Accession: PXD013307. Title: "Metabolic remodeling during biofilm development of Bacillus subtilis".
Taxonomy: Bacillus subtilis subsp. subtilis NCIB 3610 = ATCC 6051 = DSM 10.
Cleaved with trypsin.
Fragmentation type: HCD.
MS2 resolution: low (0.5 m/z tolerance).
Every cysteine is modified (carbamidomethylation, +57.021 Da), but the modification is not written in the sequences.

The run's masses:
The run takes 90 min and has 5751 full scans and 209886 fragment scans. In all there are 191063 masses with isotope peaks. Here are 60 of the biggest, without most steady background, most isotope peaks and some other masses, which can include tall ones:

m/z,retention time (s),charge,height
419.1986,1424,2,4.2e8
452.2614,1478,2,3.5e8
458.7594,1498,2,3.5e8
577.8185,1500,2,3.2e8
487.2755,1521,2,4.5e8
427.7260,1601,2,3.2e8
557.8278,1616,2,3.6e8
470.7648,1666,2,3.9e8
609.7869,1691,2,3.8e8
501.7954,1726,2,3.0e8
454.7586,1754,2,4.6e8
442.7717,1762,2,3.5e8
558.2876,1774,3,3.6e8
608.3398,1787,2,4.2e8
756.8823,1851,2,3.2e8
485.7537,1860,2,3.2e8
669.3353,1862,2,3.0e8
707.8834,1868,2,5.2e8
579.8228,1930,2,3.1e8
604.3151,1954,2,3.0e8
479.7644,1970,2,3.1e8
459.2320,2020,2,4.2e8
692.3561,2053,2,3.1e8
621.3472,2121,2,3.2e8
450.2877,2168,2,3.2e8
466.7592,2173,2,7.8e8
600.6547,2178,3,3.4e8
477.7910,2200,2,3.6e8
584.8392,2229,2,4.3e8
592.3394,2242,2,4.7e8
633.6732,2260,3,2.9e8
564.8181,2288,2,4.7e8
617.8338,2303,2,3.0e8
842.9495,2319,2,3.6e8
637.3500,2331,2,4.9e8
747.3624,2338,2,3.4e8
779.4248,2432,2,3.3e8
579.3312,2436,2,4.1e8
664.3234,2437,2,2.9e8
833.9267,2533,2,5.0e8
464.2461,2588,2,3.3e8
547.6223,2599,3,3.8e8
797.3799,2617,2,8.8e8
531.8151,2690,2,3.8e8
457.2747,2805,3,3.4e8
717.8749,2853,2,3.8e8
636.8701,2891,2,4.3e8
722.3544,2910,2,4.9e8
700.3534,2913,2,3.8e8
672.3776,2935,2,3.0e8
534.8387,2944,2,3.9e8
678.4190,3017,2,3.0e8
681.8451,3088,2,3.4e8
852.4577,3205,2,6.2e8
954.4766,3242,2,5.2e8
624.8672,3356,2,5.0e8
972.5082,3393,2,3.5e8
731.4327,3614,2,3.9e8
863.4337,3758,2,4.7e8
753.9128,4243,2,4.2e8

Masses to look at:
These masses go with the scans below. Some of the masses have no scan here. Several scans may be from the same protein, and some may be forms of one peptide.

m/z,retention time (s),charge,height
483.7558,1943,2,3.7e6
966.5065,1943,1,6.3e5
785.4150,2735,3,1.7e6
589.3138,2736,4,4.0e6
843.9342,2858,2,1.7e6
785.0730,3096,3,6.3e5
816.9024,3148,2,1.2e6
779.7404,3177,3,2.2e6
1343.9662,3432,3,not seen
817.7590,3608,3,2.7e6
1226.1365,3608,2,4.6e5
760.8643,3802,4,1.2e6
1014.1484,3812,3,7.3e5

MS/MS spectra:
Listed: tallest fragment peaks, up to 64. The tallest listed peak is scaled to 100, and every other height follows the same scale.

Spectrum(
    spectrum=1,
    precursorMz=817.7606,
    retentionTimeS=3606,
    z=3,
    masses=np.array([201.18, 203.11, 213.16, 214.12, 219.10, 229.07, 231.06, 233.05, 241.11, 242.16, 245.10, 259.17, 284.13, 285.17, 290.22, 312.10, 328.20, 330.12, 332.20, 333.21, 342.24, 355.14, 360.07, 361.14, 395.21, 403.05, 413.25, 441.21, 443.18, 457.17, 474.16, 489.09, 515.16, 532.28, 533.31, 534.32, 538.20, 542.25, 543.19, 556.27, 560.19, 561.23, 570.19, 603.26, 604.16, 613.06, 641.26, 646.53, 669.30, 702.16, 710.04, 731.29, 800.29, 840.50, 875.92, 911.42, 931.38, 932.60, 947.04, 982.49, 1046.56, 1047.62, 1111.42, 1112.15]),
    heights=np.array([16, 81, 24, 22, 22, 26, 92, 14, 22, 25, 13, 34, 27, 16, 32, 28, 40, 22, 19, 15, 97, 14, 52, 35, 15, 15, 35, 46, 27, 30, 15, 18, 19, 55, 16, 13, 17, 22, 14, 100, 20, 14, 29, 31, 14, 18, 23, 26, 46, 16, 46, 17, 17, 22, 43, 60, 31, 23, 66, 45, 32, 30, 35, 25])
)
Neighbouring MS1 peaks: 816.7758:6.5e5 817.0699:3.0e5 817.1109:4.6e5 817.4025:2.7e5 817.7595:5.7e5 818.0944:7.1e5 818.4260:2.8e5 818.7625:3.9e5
Annotated peaks: y4 at 532.28, y5 +A at 603.26, y6 +Q at 731.29, y8 +LS at 931.38, y9 +D at 1046.56, y12^2 +KPF at 710.04, y15^2 +AFI at 875.92, y16^2 +A at 911.42, y18^2 +AA at 982.49, y20^2 +EE at 1111.42, b2 +TE at 231.06, b3 +E at 360.07, b4 +E at 489.09, b5 +A at 560.19, b7 +AA at 702.16, b5-H2O at 542.25, a2 at 203.11, y4 isotope at 533.31, y5 isotope at 604.16
First choice: TEEEAAAAFIKPFDLSQAPLFR
Confidence: 99%
Next best: -
Protein: Plipastatin synthase subunit C (ppsC, P39847)

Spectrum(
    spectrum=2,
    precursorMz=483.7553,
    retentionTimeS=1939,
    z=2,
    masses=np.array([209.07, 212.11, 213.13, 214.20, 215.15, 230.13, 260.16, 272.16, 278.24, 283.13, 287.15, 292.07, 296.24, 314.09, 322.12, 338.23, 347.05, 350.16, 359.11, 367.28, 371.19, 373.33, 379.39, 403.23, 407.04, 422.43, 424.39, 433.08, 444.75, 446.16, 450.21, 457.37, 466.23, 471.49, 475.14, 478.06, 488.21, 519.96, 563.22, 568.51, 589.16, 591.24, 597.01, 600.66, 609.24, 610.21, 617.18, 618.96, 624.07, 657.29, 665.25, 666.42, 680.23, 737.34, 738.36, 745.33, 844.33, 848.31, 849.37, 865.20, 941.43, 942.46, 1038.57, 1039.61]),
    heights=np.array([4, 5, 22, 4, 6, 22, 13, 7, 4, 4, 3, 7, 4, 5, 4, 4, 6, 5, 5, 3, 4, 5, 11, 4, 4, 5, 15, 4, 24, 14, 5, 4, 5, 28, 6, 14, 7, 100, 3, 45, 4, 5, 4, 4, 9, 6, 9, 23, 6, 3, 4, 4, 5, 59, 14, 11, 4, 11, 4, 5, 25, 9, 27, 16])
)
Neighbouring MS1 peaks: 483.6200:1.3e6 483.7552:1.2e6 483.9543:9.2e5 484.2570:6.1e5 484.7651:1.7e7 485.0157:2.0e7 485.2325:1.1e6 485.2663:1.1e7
Annotated peaks: y2 +LK at 260.16, y3 +W at 446.16, y4 +Y at 609.24, y5 +A at 680.23, y6 +G at 737.34, b2 +TQ at 230.13, b3 +G at 287.15, y7-NH3 at 848.31, b2-H2O at 212.11, b2-NH3 at 213.13, y6 isotope at 738.36, y7-NH3 isotope at 849.37
First choice: TQGAYWLK
Confidence: 99%
Next best: -
Protein: Plipastatin synthase subunit C (ppsC, P39847)

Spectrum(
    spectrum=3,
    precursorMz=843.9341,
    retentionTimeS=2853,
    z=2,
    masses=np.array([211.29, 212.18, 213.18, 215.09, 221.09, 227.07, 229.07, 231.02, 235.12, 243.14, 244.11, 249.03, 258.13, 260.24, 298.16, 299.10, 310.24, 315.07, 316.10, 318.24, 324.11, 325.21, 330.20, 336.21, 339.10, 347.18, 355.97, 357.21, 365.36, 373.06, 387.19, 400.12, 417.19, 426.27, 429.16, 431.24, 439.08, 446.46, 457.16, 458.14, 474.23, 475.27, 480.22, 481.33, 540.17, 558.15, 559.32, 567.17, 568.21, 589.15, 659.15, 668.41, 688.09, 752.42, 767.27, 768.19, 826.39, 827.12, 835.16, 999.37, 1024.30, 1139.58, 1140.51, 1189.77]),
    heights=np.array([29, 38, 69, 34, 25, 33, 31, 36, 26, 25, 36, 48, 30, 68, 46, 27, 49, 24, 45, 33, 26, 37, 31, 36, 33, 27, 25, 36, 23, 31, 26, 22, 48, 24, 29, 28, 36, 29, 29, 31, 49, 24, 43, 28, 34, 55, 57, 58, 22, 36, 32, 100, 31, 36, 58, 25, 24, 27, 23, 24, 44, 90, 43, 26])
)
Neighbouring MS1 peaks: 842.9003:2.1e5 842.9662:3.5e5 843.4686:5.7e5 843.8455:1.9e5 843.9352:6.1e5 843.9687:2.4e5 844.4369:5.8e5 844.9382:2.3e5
Annotated peaks: y2 +YK at 310.24, y4 +GL at 480.22, y5 +S at 567.17, y6 +T at 668.41, y7 +V at 767.27, y9 +QE at 1024.30, y10 +D at 1139.58, b3-H2O at 316.10, b4-H2O at 417.19, prec-H2O^2 at 835.16, y5 isotope at 568.21, y7 isotope at 768.19, y10 isotope at 1140.51
First choice: VSFTLDQEVTSGLYK
Confidence: 99%
Next best: -
Protein: Plipastatin synthase subunit C (ppsC, P39847)

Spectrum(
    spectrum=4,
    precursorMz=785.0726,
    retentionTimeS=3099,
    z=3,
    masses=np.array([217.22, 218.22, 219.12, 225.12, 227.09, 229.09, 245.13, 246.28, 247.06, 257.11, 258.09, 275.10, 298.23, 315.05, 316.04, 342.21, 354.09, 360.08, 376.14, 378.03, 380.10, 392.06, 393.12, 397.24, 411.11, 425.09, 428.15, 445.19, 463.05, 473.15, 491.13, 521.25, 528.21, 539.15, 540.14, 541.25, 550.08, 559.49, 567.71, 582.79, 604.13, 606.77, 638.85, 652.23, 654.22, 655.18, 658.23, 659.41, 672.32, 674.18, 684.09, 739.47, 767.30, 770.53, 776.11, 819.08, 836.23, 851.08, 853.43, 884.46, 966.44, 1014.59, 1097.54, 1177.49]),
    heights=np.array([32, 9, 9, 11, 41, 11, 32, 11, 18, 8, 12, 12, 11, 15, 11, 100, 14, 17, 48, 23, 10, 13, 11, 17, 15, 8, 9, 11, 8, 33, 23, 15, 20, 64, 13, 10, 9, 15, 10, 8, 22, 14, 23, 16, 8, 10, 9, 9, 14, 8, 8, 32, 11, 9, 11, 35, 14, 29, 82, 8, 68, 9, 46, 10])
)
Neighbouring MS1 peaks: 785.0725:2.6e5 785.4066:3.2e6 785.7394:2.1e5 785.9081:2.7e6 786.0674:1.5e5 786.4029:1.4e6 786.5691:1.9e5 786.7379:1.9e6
Annotated peaks: y5 at 672.32, y11^2 at 638.85, y15^2 at 851.08, b2 +(-17.03)-QL at 225.12, b3 +E at 354.09, b4 +G at 411.11, b10^2 at 539.15
First choice: (-17.03)-QLEGELPVLDLPADHARPPM(+15.99)R
Confidence: 90%
Next best: -
Protein: Plipastatin synthase subunit C (ppsC, P39847)

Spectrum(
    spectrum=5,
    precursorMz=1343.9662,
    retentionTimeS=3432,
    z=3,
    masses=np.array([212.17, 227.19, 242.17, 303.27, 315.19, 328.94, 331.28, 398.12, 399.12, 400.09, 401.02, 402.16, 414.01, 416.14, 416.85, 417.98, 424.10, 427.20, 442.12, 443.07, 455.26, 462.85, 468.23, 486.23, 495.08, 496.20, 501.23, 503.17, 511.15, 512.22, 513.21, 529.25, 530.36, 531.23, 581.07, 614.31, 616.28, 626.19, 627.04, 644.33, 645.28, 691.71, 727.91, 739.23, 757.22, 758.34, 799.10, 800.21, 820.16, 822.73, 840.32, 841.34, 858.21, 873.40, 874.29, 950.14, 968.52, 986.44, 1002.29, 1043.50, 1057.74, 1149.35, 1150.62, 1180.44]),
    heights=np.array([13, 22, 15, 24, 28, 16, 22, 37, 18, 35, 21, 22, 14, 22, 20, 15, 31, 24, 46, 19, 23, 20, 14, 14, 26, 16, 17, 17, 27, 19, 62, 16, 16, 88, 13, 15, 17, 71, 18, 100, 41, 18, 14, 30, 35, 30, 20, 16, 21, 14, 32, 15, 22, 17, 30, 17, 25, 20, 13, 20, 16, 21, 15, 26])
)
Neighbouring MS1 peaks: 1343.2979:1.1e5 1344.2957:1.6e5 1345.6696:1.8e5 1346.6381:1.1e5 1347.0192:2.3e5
Annotated peaks: y2 +KR at 303.27, y3 +V at 402.16, y6 +CEE at 820.16, y9 +SLE at 1149.35, y20^2 at 1180.44, y28^3 at 1057.74, b7 at 644.33, b8 +L at 757.22, b9 +T at 858.21, b10 +Q at 986.44, b5-H2O at 400.09, b8-H2O at 739.23, b9-H2O at 840.32, b10-H2O at 968.52, a6 at 503.17, b6-H2O or y4-H2O at 513.21, y4 or b6 at 531.23, b7-H2O or y10^2 at 626.19, b7 isotope at 645.28, b9-H2O isotope at 841.34
First choice: DSGASLLLTQPGCSAPNFSGETLEVDMTSLECEEVKR picked at isotope +2
Confidence: 85%
Next best: something unlisted, 15%
Protein: Plipastatin synthase subunit C (ppsC, P39847)

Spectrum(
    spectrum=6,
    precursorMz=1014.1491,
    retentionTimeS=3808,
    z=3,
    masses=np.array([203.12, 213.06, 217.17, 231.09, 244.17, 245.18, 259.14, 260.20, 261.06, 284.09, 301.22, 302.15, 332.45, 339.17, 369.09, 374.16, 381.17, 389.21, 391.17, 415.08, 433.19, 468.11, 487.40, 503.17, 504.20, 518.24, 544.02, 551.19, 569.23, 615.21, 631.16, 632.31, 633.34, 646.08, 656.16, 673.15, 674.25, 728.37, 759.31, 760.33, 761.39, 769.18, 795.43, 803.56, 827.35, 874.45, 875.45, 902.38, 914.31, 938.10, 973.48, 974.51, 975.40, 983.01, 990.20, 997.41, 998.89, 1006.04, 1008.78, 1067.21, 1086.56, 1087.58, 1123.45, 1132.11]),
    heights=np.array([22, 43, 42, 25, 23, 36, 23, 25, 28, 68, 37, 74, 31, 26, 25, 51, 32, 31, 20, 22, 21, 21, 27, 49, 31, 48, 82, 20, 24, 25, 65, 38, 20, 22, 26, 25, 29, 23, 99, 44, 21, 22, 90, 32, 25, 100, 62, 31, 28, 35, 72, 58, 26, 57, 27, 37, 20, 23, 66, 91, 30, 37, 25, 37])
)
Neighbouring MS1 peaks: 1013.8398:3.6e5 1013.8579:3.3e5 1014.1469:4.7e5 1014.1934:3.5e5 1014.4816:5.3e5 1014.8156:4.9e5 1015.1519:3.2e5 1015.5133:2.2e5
Annotated peaks: y3 +LTR at 389.21, y4 +E at 518.24, y6 +KL at 759.31, y7 +D at 874.45, y8 +V at 973.48, y8^2 at 487.40, y9 +L at 1086.56, y13^2 at 795.43, y19^3 at 803.56, y20^3 +A at 827.35, b2 +ET at 231.09, b3 +A at 302.15, b4 +M at 433.19, b2-H2O at 213.06, b3-H2O at 284.09, b4-H2O at 415.08, b6-H2O at 615.21, a2 at 203.12, y6 isotope at 760.33, y7 isotope at 875.45
First choice: ETAMEAFEHQDYPFEELVDKLELTR
Confidence: 99%
Next best: -
Protein: Plipastatin synthase subunit C (ppsC, P39847)

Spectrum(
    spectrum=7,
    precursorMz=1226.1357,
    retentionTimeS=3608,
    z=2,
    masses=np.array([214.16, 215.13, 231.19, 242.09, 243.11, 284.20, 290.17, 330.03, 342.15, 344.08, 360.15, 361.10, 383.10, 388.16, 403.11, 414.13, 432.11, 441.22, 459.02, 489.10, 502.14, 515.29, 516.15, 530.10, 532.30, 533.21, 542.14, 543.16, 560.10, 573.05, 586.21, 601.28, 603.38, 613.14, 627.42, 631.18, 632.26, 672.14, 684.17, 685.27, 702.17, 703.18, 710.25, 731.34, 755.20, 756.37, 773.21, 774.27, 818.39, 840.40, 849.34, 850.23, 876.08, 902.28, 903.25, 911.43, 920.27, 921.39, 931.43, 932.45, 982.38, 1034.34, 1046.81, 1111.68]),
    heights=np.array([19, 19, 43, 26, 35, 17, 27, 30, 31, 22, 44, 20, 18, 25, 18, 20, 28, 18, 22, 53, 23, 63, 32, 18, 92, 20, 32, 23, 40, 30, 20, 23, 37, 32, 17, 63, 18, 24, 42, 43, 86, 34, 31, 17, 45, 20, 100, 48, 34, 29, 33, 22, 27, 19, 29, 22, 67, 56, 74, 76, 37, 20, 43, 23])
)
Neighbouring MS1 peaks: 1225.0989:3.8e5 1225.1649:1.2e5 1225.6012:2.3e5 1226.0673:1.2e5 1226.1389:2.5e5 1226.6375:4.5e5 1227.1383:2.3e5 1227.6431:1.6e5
Same neutral mass as scan 1, in a different charge state and at about the same time. The peaks in common include that scan's b3, b4, b5, b7, y4, y5, y6 and y8.
Annotated peaks: y4 at 532.30, y5 +A at 603.38, y6 +Q at 731.34, y7 +S at 818.39, y8 +L at 931.43, b3 +TEE at 360.15, b4 +E at 489.10, b5 +A at 560.10, b6 +A at 631.18, b7 +A at 702.17, b8 +A at 773.21, b9 +F at 920.27, y5-NH3 at 586.21, b3-H2O at 342.15, b5-H2O at 542.14, b6-H2O at 613.14, b7-H2O at 684.17, b8-H2O at 755.20, b9-H2O at 902.28, y4 isotope at 533.21, b6 isotope at 632.26, b7 isotope at 703.18, b8-H2O isotope at 756.37, b8 isotope at 774.27
First choice: TEEEAAAAFIKPFDLSQAPLFR
Confidence: 99%
Next best: -
Protein: Plipastatin synthase subunit C (ppsC, P39847)

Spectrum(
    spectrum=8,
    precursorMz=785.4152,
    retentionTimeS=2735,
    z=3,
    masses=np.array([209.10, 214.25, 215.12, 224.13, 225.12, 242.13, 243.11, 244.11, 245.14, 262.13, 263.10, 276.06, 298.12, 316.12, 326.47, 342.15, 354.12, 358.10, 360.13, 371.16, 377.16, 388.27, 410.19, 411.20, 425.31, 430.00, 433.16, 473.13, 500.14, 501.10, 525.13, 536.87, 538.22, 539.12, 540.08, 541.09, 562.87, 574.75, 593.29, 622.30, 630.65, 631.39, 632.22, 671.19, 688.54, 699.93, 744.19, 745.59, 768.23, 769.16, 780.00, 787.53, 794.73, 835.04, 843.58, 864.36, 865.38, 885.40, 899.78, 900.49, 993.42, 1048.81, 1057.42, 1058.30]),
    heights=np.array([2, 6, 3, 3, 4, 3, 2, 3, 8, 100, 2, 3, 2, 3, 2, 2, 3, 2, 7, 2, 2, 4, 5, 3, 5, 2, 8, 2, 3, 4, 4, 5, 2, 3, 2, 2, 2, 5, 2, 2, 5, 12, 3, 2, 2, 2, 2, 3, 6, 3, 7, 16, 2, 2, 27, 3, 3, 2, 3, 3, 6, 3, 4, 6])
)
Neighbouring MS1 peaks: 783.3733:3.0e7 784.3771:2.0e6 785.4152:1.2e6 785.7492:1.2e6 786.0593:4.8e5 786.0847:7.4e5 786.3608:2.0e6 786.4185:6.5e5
Annotated peaks: y4 at 500.14, y7 +HAR at 864.36, b2 +QL at 242.13, b2-H2O at 224.13, b2-NH3 at 225.12, b4-H2O at 410.19, a2 at 214.25
First choice: QLEGELPVLDLPADHARPPMR
Confidence: 90%
Next best: -
Protein: Plipastatin synthase subunit C (ppsC, P39847)

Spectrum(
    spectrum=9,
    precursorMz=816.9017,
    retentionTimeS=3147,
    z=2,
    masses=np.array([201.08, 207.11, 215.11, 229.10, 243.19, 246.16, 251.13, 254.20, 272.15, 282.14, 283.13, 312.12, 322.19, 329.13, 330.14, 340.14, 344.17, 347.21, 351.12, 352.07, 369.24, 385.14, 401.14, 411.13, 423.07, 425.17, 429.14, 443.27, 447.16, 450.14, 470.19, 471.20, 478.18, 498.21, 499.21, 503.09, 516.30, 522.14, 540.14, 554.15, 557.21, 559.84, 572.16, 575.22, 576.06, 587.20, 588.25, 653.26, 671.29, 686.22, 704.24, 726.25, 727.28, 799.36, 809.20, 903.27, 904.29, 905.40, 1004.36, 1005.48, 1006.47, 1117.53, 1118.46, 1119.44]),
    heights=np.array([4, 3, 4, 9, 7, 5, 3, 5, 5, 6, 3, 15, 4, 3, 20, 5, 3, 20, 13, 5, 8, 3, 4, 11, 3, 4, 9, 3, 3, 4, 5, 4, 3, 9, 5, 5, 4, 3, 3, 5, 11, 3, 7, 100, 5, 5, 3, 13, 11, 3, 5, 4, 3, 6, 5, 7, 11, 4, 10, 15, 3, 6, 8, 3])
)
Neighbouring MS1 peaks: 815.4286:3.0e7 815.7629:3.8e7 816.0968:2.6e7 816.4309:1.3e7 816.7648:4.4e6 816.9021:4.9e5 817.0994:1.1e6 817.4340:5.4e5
Annotated peaks: y2 +FR at 322.19, y3 +Q at 450.14, y4 +H at 587.20, y7 +GMQ at 903.27, y8 +T at 1004.36, y9 +L at 1117.53, b3 +(-17.03)-QAV at 282.14, b4 +S at 369.24, b5 +F at 516.30, b4-H2O at 351.12, b5-H2O at 498.21, a3 at 254.20
First choice: (-17.03)-QAVSFLTGMQHQFR
Confidence: 99%
Next best: -
Protein: Plipastatin synthase subunit C (ppsC, P39847)

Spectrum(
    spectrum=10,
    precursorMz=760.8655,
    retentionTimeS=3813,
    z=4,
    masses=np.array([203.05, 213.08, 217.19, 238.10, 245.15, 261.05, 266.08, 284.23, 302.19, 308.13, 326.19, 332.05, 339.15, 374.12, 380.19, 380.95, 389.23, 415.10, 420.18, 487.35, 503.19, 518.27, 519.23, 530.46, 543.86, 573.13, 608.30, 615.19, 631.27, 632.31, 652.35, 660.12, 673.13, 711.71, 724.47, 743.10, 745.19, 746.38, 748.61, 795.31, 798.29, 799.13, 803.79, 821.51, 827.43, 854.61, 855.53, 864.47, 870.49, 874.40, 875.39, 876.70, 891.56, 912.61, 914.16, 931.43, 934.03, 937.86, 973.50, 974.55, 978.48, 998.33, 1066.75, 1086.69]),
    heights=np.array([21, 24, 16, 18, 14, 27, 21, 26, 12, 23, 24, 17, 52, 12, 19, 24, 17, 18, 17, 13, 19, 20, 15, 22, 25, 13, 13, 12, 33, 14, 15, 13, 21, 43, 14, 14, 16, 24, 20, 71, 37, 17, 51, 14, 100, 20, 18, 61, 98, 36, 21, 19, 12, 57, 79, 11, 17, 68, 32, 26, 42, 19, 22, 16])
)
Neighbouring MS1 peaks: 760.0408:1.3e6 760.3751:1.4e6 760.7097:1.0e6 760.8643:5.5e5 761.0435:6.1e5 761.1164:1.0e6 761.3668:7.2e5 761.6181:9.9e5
The same neutral mass as scan 6, in a different charge state and at about the same time. The peaks in common include that scan's y3, y4, y7, y8, y8^2, y9, y13^2 and y20^3.
Annotated peaks: y3 +LTR at 389.23, y4 +E at 518.27, y5 +L at 631.27, y6^2 +K at 380.19, y7 +D at 874.40, y8 +V at 973.50, y8^2 at 487.35, y9 +L at 1086.69, y9^2 at 543.86, y10^2 +E at 608.30, y12^2 +FE at 746.38, y13^2 +P at 795.31, y13^3 at 530.46, y14^2 +Y at 876.70, y15^2 +D at 934.03, y16^2 +Q at 998.33, y17^2 +H at 1066.75, y17^3 at 711.71, y20^3 +AFE at 827.43, b3 +ETA at 302.19, b2-H2O at 213.08, b4-H2O at 415.10, b6-H2O at 615.19, a2 at 203.05, y5 isotope at 632.31, y7 isotope at 875.39
First choice: ETAMEAFEHQDYPFEELVDKLELTR
Confidence: 99%
Next best: -
Protein: Plipastatin synthase subunit C (ppsC, P39847)

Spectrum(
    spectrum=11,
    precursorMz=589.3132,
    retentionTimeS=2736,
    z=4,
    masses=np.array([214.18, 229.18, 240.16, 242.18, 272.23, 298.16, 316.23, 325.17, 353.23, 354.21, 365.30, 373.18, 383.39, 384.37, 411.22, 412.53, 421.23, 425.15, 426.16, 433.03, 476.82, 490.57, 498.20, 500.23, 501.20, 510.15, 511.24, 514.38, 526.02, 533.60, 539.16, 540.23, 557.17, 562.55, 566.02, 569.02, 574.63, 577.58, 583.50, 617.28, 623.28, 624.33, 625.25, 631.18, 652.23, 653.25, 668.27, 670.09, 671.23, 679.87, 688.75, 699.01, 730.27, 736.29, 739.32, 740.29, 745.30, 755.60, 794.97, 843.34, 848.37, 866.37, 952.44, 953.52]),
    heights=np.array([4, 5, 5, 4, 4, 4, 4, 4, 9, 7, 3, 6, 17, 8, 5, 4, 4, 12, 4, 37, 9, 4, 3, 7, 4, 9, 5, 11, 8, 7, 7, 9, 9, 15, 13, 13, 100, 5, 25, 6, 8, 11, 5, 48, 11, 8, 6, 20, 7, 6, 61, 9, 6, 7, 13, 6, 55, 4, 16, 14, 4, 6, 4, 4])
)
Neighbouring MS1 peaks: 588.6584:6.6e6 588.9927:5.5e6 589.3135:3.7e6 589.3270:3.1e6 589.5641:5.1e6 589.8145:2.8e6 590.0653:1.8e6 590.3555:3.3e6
Annotated peaks: y4 at 500.23, y7^2 +HAR at 433.03, y10^2 +PAD at 574.63, y10^3 at 383.39, y11^2 +L at 631.18, y13^2 +LD at 745.30, y15^2 +PV at 843.34, y15^3 at 562.55, b2 +QL at 242.18, b5 +EGE at 557.17, b6 +L at 670.09, b8 +PV at 866.37, b3-H2O at 353.23, b4-NH3 at 411.22, b5-NH3 at 540.23, a2 at 214.18, a7 at 739.32, y12^2 or b13^2 at 688.75, b6 isotope at 671.23
First choice: QLEGELPVLDLPADHARPPMR
Confidence: 99%
Next best: -
Protein: Plipastatin synthase subunit C (ppsC, P39847)

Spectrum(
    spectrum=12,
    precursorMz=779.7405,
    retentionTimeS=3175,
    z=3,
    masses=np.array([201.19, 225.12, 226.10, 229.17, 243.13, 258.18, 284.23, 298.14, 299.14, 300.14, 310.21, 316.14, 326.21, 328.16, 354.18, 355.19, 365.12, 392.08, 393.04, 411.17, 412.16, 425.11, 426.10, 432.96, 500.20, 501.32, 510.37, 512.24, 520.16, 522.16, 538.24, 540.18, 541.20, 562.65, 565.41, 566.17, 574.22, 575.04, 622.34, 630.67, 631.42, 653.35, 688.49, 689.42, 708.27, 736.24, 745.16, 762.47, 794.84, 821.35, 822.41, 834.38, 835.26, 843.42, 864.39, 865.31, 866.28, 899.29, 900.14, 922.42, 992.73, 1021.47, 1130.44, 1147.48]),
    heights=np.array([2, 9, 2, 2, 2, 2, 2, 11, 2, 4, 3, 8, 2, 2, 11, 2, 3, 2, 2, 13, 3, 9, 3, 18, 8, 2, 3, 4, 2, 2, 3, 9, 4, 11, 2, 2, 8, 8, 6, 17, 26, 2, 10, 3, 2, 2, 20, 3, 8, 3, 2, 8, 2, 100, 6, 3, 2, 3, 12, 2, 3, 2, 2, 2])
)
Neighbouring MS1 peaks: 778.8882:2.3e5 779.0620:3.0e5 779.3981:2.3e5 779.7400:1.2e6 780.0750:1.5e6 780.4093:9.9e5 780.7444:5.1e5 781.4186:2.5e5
Relative to scan 4, this peptide measures about 16.00 Da lighter. Shared peaks include scan 4's b2, b3 and b4. Moved by the same mass, divided by the ion's charge: that scan's y11^2 to 630.67, y15^2 to 843.42.
Annotated peaks: y4 at 500.20, y7 +HAR at 864.39, y7^2 at 432.96, y10^2 +PAD at 574.22, y11^2 +L at 630.67, y12^2 +D at 688.49, y13^2 +L at 745.16, y15^2 +PV at 843.42, y15^3 at 562.65, y18^2 +GEL at 992.73, b2 +(-17.03)-QL at 225.12, b3 +E at 354.18, b4 +G at 411.17, b5 +E at 540.18, b6 +L at 653.35, b8^2 +PV at 425.11, a3 at 326.21, a5 at 512.24, b3 isotope at 355.19, b4 isotope at 412.16, y4 isotope at 501.32, b5 isotope at 541.20, y7 isotope at 865.31
First choice: (-17.03)-QLEGELPVLDLPADHARPPMR
Confidence: 99%
Next best: -
Protein: Plipastatin synthase subunit C (ppsC, P39847)

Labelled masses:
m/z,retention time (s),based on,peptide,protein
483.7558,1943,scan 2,TQGAYWLK,ppsC
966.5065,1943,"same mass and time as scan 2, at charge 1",TQGAYWLK,ppsC
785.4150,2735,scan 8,QLEGELPVLDLPADHARPPMR,ppsC
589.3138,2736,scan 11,QLEGELPVLDLPADHARPPMR,ppsC
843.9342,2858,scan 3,VSFTLDQEVTSGLYK,ppsC
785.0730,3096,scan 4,(-17.03)-QLEGELPVLDLPADHARPPM(+15.99)R,ppsC
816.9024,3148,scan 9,(-17.03)-QAVSFLTGMQHQFR,ppsC
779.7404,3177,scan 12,(-17.03)-QLEGELPVLDLPADHARPPMR,ppsC
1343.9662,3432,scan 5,DSGASLLLTQPGCSAPNFSGETLEVDMTSLECEEVKR picked at isotope +2,ppsC
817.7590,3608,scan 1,TEEEAAAAFIKPFDLSQAPLFR,ppsC
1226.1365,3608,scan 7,TEEEAAAAFIKPFDLSQAPLFR,ppsC
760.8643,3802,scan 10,ETAMEAFEHQDYPFEELVDKLELTR,ppsC
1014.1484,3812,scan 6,ETAMEAFEHQDYPFEELVDKLELTR,ppsC

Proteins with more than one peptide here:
- Scans 1, 2, 3, 4, 5, 6, 7, 8, 9, 10, 11 and 12: 7 peptides of Plipastatin synthase subunit C (ppsC, P39847). These scans cover residues 559-595, 628-641, 1144-1165, 1233-1261, 1268-1282 and 1358-1382 of its 2555 residues.